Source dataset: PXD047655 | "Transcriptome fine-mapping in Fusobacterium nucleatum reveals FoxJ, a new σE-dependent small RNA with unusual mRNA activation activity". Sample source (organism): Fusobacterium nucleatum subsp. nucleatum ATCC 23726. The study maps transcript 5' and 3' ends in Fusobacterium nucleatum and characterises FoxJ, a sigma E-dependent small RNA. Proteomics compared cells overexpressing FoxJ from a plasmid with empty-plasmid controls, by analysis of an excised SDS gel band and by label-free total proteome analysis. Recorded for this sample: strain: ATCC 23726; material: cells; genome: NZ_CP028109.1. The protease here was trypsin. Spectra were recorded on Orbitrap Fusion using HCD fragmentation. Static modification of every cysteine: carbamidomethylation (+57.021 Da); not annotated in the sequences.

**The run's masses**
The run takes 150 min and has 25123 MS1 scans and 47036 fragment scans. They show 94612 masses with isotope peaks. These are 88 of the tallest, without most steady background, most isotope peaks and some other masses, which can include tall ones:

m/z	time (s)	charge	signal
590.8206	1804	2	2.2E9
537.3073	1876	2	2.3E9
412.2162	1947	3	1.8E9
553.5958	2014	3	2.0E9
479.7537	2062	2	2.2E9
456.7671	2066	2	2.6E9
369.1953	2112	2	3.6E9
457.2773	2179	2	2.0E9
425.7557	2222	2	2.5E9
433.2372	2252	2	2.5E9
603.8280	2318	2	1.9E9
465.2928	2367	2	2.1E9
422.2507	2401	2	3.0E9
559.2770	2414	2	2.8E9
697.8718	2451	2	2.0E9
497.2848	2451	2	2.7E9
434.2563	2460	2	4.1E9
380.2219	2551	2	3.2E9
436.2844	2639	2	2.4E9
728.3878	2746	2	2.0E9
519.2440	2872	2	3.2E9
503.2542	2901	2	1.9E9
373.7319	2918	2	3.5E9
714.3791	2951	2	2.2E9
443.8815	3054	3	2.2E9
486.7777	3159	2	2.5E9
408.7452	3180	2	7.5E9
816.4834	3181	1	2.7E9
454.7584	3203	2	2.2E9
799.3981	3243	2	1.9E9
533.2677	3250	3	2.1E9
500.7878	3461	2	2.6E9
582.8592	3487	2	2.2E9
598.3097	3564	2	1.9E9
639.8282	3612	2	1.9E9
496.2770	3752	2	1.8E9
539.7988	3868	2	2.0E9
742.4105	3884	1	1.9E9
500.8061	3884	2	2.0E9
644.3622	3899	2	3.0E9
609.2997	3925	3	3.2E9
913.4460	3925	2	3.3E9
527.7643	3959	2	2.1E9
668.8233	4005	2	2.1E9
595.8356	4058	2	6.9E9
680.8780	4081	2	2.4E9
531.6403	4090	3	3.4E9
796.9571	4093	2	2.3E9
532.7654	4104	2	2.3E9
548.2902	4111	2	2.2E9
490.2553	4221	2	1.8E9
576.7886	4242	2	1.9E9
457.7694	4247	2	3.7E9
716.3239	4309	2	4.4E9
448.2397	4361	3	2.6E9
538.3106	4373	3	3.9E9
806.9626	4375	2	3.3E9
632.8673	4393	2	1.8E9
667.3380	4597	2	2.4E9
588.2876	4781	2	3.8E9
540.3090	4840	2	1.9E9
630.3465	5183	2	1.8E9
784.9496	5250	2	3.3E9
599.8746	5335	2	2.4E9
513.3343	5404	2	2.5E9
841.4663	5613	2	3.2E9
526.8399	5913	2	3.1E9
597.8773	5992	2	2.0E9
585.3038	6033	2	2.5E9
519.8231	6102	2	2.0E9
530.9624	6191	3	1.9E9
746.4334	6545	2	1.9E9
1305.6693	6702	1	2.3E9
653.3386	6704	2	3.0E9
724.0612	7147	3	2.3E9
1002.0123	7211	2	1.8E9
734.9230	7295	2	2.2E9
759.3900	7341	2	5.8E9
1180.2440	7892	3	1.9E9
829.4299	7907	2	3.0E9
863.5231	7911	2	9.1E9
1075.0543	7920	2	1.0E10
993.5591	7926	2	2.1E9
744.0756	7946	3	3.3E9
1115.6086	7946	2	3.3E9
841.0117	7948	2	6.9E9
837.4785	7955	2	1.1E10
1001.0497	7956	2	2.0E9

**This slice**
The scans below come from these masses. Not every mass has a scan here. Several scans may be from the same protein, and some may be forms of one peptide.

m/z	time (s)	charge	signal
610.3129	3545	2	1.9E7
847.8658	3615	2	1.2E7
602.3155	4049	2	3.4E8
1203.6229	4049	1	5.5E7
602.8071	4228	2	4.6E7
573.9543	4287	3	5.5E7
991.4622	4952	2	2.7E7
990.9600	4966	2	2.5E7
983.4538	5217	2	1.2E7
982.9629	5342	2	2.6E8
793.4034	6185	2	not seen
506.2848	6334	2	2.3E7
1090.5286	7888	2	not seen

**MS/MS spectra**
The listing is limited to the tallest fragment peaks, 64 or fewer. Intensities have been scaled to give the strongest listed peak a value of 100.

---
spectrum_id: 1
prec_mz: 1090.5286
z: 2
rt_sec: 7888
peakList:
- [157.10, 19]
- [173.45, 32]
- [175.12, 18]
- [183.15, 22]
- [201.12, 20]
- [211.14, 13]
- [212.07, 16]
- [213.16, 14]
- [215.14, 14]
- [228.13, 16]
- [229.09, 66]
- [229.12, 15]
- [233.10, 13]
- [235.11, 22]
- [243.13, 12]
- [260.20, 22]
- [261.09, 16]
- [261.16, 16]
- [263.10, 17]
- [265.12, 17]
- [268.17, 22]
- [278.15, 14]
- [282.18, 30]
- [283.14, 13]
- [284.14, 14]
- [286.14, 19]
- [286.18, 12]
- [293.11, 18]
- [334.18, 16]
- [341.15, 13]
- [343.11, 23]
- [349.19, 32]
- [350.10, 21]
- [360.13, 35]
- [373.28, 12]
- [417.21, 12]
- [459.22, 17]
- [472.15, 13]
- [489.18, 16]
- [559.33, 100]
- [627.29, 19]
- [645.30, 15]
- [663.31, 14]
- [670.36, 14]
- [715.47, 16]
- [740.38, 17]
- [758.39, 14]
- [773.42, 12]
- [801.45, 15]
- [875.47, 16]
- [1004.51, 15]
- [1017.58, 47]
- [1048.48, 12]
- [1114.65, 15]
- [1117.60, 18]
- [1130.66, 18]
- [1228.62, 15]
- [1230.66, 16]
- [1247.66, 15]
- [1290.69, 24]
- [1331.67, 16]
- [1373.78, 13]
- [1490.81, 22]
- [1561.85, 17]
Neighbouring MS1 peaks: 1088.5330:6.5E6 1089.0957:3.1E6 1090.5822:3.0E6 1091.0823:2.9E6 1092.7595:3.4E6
Proposed peptides:
1) NNMEMTMDVSLILEPIAMK 90%
Matched peaks: [(212.07, "b2-NH3"), (229.09, "b2"), (278.15, "y2"), (282.18, "PIA internal"), (343.11, "b3-NH3"), (349.19, "y3"), (360.13, "b3"), (472.15, "b4-NH3"), (489.18, "b4"), (559.33, "y5"), (670.36, "y6-H2O"), (801.45, "y7"), (1114.65, "y10")]
Another precursor seems to contribute: SDM(ox)VEDEELLELVEMEVR, charge 2, m/z 1091.00; its peaks: y1 175.12, b3 350.10, y5 663.31, y7 875.47, y8 1004.51, y9 1117.60

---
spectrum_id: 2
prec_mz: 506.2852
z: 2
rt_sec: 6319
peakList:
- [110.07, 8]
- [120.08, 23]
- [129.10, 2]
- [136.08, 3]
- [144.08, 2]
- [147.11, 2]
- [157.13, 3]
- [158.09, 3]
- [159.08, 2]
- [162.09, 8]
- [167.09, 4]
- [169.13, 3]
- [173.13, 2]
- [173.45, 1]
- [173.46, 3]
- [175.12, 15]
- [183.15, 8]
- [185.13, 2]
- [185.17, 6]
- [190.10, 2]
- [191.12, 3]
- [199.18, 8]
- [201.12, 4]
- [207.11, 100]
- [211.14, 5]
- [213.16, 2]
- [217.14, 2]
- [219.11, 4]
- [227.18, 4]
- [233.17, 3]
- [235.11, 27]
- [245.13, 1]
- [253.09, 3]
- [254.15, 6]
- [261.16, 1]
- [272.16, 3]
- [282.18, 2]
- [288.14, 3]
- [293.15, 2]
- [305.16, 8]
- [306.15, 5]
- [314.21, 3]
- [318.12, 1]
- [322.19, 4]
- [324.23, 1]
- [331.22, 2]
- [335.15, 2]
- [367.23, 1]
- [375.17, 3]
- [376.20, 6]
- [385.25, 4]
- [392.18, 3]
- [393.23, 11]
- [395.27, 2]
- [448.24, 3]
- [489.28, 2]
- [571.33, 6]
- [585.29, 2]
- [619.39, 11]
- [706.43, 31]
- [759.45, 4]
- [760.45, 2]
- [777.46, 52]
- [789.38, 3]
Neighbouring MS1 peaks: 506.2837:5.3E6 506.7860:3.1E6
Proposed peptides:
1) SFASLLAFR 99%
Matched peaks: [(120.08, "immonium F"), (157.13, "LA-CO internal"), (158.09, "y1-NH3"), (159.08, "AS internal"), (173.13, "SL-CO internal"), (175.12, "y1"), (185.13, "LA internal"), (191.12, "FA-CO internal"), (199.18, "LL-CO internal"), (201.12, "SL internal"), (207.11, "a2"), (219.11, "FA internal"), (227.18, "LL internal"), (235.11, "b2"), (254.15, "ASL-H2O internal"), (272.16, "ASL internal"), (288.14, "b3-H2O"), (305.16, "y2-NH3"), (306.15, "b3"), (314.21, "SLL internal"), (322.19, "y2"), (375.17, "b4-H2O"), (376.20, "y3-NH3"), (385.25, "ASLL internal"), (393.23, "y3"), (489.28, "y4-NH3"), (619.39, "y5"), (706.43, "y6"), (759.45, "y7-H2O"), (777.46, "y7")]

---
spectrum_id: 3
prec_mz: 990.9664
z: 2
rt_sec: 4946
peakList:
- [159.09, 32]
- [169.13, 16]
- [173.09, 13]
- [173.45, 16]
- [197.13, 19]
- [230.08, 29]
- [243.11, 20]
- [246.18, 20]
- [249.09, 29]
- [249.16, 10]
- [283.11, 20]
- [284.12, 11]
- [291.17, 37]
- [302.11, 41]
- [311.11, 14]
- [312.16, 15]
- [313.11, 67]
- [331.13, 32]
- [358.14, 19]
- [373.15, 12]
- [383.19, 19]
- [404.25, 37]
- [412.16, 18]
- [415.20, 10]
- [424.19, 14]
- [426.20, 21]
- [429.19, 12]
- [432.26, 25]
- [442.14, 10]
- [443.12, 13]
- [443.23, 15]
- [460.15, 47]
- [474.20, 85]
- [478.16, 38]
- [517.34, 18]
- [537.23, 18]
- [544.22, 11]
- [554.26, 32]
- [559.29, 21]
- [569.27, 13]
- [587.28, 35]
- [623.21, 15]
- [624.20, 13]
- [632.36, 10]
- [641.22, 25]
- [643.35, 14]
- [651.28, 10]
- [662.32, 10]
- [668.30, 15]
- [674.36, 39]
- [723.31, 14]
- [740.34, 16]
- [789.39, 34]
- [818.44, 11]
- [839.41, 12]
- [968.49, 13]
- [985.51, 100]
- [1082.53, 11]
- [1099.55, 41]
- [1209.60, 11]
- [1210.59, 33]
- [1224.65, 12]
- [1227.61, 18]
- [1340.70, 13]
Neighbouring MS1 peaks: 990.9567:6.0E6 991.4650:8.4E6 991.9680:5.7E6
Proposed peptides:
1) DNTM(ox)YIQNPVDNQWVK 90%
Matched peaks: [(159.09, "immonium W"), (169.13, "PV-CO internal"), (197.13, "PV internal"), (230.08, "b2"), (243.11, "QN internal"), (246.18, "y2"), (249.09, "TM(ox) internal"), (283.11, "M(ox)Y-CO internal"), (311.11, "M(ox)Y internal"), (312.16, "PVD internal"), (313.11, "b3-H2O"), (331.13, "b3"), (358.14, "DNQ internal"), (412.16, "TM(ox)Y internal"), (424.19, "M(ox)YI internal"), (426.20, "NPVD internal"), (429.19, "NQW internal"), (432.26, "y3"), (460.15, "b4-H2O"), (478.16, "b4"), (544.22, "DNQW internal"), (554.26, "PVDNQ internal"), (623.21, "b5-H2O"), (624.20, "b5-NH3"), (641.22, "b5"), (674.36, "y5"), (740.34, "PVDNQW internal"), (789.39, "y6"), (968.49, "y8-NH3"), (985.51, "y8"), (1082.53, "y9-NH3"), (1099.55, "y9"), (1209.60, "y10-H2O"), (1210.59, "y10-NH3"), (1227.61, "y10"), (1340.70, "y11")]

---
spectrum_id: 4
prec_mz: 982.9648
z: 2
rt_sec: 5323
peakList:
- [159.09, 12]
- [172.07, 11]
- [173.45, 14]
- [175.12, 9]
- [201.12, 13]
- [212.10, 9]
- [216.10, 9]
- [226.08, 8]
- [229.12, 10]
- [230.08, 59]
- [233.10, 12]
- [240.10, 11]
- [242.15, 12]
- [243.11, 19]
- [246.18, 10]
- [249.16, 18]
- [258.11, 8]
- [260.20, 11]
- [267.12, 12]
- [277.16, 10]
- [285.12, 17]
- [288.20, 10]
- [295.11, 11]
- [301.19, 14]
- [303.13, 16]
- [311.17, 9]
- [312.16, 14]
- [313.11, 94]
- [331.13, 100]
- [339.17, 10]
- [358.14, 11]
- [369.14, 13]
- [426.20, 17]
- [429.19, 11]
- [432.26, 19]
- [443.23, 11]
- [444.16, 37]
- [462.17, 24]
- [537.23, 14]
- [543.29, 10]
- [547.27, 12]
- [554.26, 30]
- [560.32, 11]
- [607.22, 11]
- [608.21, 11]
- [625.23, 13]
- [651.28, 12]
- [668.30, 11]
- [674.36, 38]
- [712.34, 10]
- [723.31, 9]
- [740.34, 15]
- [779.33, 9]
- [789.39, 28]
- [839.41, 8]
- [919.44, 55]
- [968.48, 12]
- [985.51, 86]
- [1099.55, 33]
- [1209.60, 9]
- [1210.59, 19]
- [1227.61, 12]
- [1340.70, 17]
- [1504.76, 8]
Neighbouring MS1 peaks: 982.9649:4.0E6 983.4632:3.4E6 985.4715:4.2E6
Relative to scan 3, the neutral mass is about 16.00 Da lighter. Shared peaks include that scan's y2, y3, y5, y6, y8, y9, y10 and y11. Moved by the same mass: that scan's b4 to 462.17, b5 to 625.23.
Proposed peptides:
1) DNTMYIQNPVDNQWVK 99%
Matched peaks: [(159.09, "immonium W"), (212.10, "NP internal"), (216.10, "NT internal"), (230.08, "b2"), (233.10, "TM internal"), (242.15, "IQ internal"), (243.11, "QN internal"), (246.18, "y2"), (249.16, "YI-CO internal"), (277.16, "YI internal"), (303.13, "a3"), (311.17, "NPV internal"), (312.16, "PVD internal"), (313.11, "b3-H2O"), (331.13, "b3"), (358.14, "DNQ internal"), (426.20, "NPVD internal"), (429.19, "NQW internal"), (432.26, "y3"), (444.16, "b4-H2O"), (462.17, "b4"), (543.29, "y4-NH3"), (554.26, "PVDNQ internal"), (560.32, "y4"), (607.22, "b5-H2O"), (608.21, "b5-NH3"), (625.23, "b5"), (674.36, "y5"), (740.34, "PVDNQW internal"), (789.39, "y6"), (968.48, "y8-NH3"), (985.51, "y8"), (1099.55, "y9"), (1209.60, "y10-H2O"), (1210.59, "y10-NH3"), (1227.61, "y10"), (1340.70, "y11")]

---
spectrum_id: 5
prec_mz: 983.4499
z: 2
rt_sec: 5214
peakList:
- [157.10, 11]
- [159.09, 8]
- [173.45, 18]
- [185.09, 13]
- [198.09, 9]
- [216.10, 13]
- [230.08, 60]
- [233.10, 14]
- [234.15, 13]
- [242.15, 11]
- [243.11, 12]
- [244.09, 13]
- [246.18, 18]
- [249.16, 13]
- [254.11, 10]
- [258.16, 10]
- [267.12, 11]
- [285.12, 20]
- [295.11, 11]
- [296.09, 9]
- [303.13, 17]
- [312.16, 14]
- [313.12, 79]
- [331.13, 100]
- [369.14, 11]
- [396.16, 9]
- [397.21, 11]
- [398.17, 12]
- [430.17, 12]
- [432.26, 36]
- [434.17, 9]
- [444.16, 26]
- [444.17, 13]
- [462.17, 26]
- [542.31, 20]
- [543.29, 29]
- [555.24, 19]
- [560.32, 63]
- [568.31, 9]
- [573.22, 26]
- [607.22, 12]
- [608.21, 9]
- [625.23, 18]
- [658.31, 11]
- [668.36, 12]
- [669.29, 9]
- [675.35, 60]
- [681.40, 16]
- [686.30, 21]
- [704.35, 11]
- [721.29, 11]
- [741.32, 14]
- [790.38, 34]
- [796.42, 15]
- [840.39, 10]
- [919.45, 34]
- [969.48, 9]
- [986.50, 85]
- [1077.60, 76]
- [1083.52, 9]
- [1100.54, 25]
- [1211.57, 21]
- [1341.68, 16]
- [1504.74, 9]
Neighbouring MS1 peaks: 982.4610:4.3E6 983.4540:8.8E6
Relative to scan 4, this peptide measures about 0.97 Da heavier. Shared peaks include that scan's b2, b3, b4, b5, y2, y3 and y4. Shifted by that mass: scan 4's y5 to 675.35, y6 to 790.38, y8 to 986.50, y9 to 1100.54, y11 to 1341.68.
Proposed peptides:
1) DNTMYIQNPVDN(deam)QWVK 98%
Matched peaks: [(159.09, "immonium W"), (198.09, "NT-H2O internal"), (216.10, "NT internal"), (230.08, "b2"), (233.10, "TM internal"), (242.15, "IQ internal"), (243.11, "QN internal"), (244.09, "N(deam)Q internal"), (246.18, "y2"), (267.12, "MY-CO internal"), (295.11, "MY internal"), (303.13, "a3"), (312.16, "PVD internal"), (313.12, "b3-H2O"), (331.13, "b3"), (396.16, "TMY internal"), (430.17, "N(deam)QW internal"), (432.26, "y3"), (434.17, "a4"), (444.16, "b4-H2O"), (462.17, "b4"), (542.31, "y4-H2O"), (543.29, "y4-NH3"), (555.24, "PVDN(deam)Q internal"), (560.32, "y4"), (607.22, "b5-H2O"), (608.21, "b5-NH3"), (625.23, "b5"), (675.35, "y5"), (721.29, "b6-NH3"), (741.32, "PVDN(deam)QW internal"), (790.38, "y6"), (986.50, "y8"), (1083.52, "y9-NH3"), (1100.54, "y9"), (1211.57, "y10-NH3"), (1341.68, "y11"), (1504.74, "y12")]

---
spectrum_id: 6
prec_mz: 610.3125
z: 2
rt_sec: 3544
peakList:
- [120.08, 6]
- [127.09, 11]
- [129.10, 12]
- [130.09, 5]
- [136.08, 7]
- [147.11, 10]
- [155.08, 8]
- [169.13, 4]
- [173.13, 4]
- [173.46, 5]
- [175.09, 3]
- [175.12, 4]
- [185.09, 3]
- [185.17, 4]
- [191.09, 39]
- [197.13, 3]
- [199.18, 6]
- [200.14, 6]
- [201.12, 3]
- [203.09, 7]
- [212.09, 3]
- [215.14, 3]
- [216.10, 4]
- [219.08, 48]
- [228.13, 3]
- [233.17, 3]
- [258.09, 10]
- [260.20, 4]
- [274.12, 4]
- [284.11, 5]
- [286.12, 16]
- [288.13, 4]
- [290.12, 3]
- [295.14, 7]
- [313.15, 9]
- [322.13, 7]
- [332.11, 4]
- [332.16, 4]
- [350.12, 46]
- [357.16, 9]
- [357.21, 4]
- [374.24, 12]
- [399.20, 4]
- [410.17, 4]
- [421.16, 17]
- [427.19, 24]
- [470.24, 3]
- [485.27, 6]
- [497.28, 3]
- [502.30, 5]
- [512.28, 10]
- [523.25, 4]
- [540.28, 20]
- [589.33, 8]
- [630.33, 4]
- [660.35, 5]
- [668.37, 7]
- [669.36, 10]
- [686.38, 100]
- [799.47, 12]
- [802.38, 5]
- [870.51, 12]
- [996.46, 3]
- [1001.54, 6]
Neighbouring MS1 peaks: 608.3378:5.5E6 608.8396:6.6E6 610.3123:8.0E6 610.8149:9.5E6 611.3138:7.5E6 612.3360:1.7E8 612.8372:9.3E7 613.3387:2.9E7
Proposed peptides:
1) M(ox)AMAIPSQNLK 98%
Matched peaks: [(129.10, "y1-H2O"), (130.09, "y1-NH3"), (147.11, "y1"), (155.08, "b2-CH4SO"), (175.09, "AM-CO internal"), (185.09, "PS internal"), (191.09, "a2"), (200.14, "NL-CO internal"), (203.09, "AM internal"), (216.10, "SQ internal"), (219.08, "b2"), (228.13, "NL internal"), (260.20, "y2"), (274.12, "AMA internal"), (286.12, "b3-CH4SO"), (295.14, "PSQ-H2O internal"), (313.15, "PSQ internal"), (322.13, "a3"), (332.11, "b3-H2O"), (350.12, "b3"), (357.16, "b4-CH4SO"), (357.21, "y3-NH3"), (374.24, "y3"), (421.16, "b4"), (427.19, "PSQN internal"), (470.24, "b5-CH4SO"), (485.27, "y4-NH3"), (502.30, "y4"), (540.28, "PSQNL internal"), (589.33, "y5"), (668.37, "y6-H2O"), (669.36, "y6-NH3"), (686.38, "y6"), (799.47, "y7"), (870.51, "y8"), (1001.54, "y9")]

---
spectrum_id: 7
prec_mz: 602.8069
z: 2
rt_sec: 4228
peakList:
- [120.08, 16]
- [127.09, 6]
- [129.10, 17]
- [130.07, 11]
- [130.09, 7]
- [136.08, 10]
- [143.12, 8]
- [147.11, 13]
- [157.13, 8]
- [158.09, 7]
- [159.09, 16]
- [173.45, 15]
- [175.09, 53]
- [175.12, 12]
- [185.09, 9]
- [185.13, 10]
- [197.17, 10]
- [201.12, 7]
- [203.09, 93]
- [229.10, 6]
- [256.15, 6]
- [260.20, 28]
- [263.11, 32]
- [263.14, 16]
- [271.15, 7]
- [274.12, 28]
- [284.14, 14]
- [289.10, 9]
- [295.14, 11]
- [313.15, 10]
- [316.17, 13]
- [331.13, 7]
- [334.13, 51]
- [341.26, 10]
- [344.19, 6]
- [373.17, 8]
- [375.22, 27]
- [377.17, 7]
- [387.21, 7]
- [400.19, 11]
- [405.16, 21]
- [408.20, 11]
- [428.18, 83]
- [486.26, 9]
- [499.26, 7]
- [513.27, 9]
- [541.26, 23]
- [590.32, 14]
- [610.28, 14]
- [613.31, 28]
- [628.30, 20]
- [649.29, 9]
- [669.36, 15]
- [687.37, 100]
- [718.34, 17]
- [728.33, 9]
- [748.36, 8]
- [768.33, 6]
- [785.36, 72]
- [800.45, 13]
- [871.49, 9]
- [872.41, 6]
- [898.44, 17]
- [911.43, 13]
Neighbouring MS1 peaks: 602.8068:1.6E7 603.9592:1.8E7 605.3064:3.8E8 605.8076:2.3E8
Proposed peptides:
1) MAMAIPSQN(deam)LK 99%
Matched peaks: [(129.10, "y1-H2O"), (130.09, "y1-NH3"), (147.11, "y1"), (175.09, "a2"), (203.09, "b2"), (260.20, "y2"), (274.12, "AMA internal"), (295.14, "PSQ-H2O internal"), (313.15, "PSQ internal"), (316.17, "MAI internal"), (331.13, "SQN(deam) internal"), (334.13, "b3"), (344.19, "y6 2+"), (375.22, "y3"), (377.17, "a4"), (387.21, "AMAI internal"), (405.16, "b4"), (428.18, "PSQN(deam) internal"), (486.26, "y4-NH3"), (541.26, "PSQN(deam)L internal"), (590.32, "y5"), (669.36, "y6-H2O"), (687.37, "y6"), (800.45, "y7"), (871.49, "y8")]

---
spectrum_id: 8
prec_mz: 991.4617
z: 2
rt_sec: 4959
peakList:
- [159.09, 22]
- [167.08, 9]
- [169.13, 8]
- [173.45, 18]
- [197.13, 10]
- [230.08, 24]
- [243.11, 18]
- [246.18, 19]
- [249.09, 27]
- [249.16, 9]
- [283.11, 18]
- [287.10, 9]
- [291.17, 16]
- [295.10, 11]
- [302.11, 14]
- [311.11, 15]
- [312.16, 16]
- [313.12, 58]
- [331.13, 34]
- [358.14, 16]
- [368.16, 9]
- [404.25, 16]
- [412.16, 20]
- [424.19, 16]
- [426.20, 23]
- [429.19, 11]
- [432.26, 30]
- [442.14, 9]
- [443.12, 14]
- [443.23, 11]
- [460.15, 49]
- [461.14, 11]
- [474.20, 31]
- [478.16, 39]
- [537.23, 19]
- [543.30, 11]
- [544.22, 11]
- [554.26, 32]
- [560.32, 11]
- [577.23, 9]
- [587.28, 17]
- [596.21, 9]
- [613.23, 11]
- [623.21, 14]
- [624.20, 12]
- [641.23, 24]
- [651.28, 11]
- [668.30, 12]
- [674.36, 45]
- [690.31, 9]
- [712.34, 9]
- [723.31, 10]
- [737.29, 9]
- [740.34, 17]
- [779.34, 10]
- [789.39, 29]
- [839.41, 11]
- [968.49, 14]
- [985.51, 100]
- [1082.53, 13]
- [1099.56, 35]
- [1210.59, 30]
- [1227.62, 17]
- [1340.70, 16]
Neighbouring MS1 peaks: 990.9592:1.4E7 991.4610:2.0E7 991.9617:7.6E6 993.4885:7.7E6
Proposed peptides:
1) DNTM(ox)YIQNPVDNQWVK at M+1 99%
Matched peaks: [(159.09, "immonium W"), (169.13, "PV-CO internal"), (197.13, "PV internal"), (230.08, "b2"), (243.11, "QN internal"), (246.18, "y2"), (249.09, "TM(ox) internal"), (283.11, "M(ox)Y-CO internal"), (311.11, "M(ox)Y internal"), (312.16, "PVD internal"), (313.12, "b3-H2O"), (331.13, "b3"), (358.14, "DNQ internal"), (412.16, "TM(ox)Y internal"), (424.19, "M(ox)YI internal"), (426.20, "NPVD internal"), (429.19, "NQW internal"), (432.26, "y3"), (460.15, "b4-H2O"), (461.14, "b4-NH3"), (478.16, "b4"), (543.30, "y4-NH3"), (544.22, "DNQW internal"), (554.26, "PVDNQ internal"), (560.32, "y4"), (577.23, "b5-CH4SO"), (613.23, "a5"), (623.21, "b5-H2O"), (624.20, "b5-NH3"), (641.23, "b5"), (674.36, "y5"), (690.31, "b6-CH4SO"), (737.29, "b6-NH3"), (740.34, "PVDNQW internal"), (789.39, "y6"), (968.49, "y8-NH3"), (985.51, "y8"), (1082.53, "y9-NH3"), (1099.56, "y9"), (1210.59, "y10-NH3"), (1227.62, "y10"), (1340.70, "y11")]

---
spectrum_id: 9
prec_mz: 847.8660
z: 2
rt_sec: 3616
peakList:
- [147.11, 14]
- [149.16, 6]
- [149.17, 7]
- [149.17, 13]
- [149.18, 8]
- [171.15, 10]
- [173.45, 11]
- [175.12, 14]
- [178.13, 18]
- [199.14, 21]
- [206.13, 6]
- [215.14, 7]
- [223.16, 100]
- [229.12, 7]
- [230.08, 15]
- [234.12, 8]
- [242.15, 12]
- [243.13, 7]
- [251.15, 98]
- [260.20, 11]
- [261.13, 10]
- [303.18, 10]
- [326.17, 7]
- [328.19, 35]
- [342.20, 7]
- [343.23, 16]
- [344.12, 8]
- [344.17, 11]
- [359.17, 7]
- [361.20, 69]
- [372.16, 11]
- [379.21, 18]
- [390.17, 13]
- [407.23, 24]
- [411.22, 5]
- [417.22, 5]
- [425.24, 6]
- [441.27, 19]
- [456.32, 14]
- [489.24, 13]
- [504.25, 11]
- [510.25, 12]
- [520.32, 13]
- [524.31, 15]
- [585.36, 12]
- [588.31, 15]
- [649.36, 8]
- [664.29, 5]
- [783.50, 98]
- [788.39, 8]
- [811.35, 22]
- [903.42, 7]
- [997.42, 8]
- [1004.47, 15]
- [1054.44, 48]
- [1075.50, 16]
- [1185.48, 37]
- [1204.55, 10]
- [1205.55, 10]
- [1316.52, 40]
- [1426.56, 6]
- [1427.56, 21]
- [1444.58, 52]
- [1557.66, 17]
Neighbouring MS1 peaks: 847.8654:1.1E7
Proposed peptides:
1) HLQMMGGEFCGNASR 99%
Matched peaks: [(175.12, "y1"), (223.16, "a2"), (242.15, "LQ internal"), (251.15, "b2"), (361.20, "b3-H2O"), (379.21, "b3"), (504.25, "y5"), (510.25, "b4"), (664.29, "y6"), (811.35, "y7"), (997.42, "y9"), (1054.44, "y10"), (1185.48, "y11"), (1316.52, "y12"), (1426.56, "y13-H2O"), (1427.56, "y13-NH3"), (1444.58, "y13"), (1557.66, "y14")]

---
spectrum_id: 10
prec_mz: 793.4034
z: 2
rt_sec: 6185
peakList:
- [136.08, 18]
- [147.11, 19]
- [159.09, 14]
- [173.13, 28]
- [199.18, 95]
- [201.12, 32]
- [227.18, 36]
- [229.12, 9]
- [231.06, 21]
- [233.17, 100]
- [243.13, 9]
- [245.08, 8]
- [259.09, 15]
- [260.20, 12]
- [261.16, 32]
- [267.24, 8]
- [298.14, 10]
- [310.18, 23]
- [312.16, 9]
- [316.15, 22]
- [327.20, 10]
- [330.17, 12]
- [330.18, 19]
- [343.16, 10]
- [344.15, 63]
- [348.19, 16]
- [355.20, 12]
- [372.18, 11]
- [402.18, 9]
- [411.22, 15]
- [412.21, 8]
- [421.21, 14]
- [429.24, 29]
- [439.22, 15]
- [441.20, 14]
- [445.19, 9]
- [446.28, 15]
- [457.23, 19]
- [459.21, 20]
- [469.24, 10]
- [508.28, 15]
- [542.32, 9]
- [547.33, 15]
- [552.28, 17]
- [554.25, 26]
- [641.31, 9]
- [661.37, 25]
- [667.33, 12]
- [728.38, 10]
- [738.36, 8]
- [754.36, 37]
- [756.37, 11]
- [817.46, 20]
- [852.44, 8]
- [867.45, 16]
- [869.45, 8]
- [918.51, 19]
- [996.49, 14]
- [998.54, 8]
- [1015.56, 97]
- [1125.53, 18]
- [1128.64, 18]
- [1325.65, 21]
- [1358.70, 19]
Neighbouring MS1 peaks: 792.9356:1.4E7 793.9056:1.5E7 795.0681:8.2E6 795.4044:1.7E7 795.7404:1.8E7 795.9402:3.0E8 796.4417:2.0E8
Proposed peptides:
1) FISLEEISIDEYK 99%
Matched peaks: [(136.08, "immonium Y"), (147.11, "y1"), (233.17, "a2"), (261.16, "b2"), (298.14, "SID-H2O internal"), (310.18, "y2"), (312.16, "SLE-H2O internal"), (316.15, "SID internal"), (330.17, "SLE internal"), (330.18, "b3-H2O"), (348.19, "b3"), (372.18, "LEE internal"), (421.21, "y3-H2O"), (429.24, "ISID internal"), (439.22, "y3"), (445.19, "SIDE internal"), (459.21, "SLEE internal"), (554.25, "y4"), (667.33, "y5"), (754.36, "y6"), (867.45, "y7"), (996.49, "y8"), (1125.53, "y9"), (1325.65, "y11")]
Another precursor seems to contribute: ILNDLPTGVNTWLK, charge 2, m/z 792.44; its peaks: b2 227.18, y2 260.20, y3 446.28, y4 547.33, y5 661.37, y7 817.46, y8 918.51, y9 1015.56, y10 1128.64

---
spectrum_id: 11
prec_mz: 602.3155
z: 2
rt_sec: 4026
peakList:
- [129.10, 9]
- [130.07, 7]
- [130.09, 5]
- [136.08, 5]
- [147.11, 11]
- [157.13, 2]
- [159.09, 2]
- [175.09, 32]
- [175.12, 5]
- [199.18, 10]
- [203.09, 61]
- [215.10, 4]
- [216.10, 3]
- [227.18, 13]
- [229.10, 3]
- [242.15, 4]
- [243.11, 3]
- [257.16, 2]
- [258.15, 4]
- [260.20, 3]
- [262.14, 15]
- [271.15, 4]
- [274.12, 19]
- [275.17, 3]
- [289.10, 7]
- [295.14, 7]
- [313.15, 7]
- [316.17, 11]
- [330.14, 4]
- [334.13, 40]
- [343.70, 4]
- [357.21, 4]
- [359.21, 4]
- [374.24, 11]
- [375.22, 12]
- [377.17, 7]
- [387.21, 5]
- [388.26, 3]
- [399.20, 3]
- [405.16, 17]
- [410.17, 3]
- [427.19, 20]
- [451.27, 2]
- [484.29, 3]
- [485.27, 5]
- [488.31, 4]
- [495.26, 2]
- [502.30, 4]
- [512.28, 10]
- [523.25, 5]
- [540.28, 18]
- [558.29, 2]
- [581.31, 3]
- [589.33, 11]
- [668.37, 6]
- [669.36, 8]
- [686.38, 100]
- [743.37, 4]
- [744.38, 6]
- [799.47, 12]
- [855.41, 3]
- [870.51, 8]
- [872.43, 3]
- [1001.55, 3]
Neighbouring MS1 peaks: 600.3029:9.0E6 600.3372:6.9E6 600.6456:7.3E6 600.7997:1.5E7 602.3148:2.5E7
Relative to scan 7, this peptide measures about 0.98 Da lighter. The peaks in common include scan 7's b2, b3, b4, y1 and y2. Shifted by that mass, divided by the ion's charge: that scan's y3 to 374.24, y5 to 589.33, y6 to 686.38, y6 2+ to 343.70, y7 to 799.47.
Proposed peptides:
1) MAMAIPSQNLK 99%
Matched peaks: [(129.10, "y1-H2O"), (130.09, "y1-NH3"), (147.11, "y1"), (175.09, "a2"), (203.09, "b2"), (216.10, "SQ internal"), (243.11, "QN internal"), (260.20, "y2"), (274.12, "AMA internal"), (295.14, "PSQ-H2O internal"), (313.15, "PSQ internal"), (316.17, "MAI internal"), (330.14, "SQN internal"), (334.13, "b3"), (343.70, "y6 2+"), (357.21, "y3-NH3"), (374.24, "y3"), (377.17, "a4"), (387.21, "AMAI internal"), (405.16, "b4"), (427.19, "PSQN internal"), (484.29, "y4-H2O"), (485.27, "y4-NH3"), (502.30, "y4"), (540.28, "PSQNL internal"), (589.33, "y5"), (668.37, "y6-H2O"), (669.36, "y6-NH3"), (686.38, "y6"), (799.47, "y7"), (870.51, "y8"), (1001.55, "y9")]

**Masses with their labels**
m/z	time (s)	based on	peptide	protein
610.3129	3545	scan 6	M(ox)AMAIPSQNLK	Lipoprotein (D5RCF3)
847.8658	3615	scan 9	HLQMMGGEFCGNASR	hisR
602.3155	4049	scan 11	MAMAIPSQNLK	Lipoprotein (D5RCF3)
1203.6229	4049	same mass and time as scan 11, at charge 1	MAMAIPSQNLK	Lipoprotein (D5RCF3)
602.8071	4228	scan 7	MAMAIPSQN(deam)LK	Lipoprotein (D5RCF3)
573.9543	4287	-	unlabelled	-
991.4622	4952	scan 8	DNTM(ox)YIQNPVDNQWVK at M+1	Lipoprotein (D5RCF3)
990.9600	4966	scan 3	DNTM(ox)YIQNPVDNQWVK	Lipoprotein (D5RCF3)
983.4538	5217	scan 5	DNTMYIQNPVDN(deam)QWVK	Lipoprotein (D5RCF3)
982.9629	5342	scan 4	DNTMYIQNPVDNQWVK	Lipoprotein (D5RCF3)
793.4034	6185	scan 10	FISLEEISIDEYK	hisR
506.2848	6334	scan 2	SFASLLAFR	hisR
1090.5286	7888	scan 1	NNMEMTMDVSLILEPIAMK	Lipoprotein (D5RCF3)

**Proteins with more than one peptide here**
- Scans 1, 3, 4, 5, 6, 7, 8 and 11: 3 peptides of Lipoprotein (HMPREF0397_0888, D5RCF3). These scans cover residues 65-94 and 101-116 of its 256 residues.
- Scans 2, 9 and 10: 3 peptides of Histidine racemase (hisR, D5RFM4). These scans cover residues 58-81 and 124-136 of its 263 residues.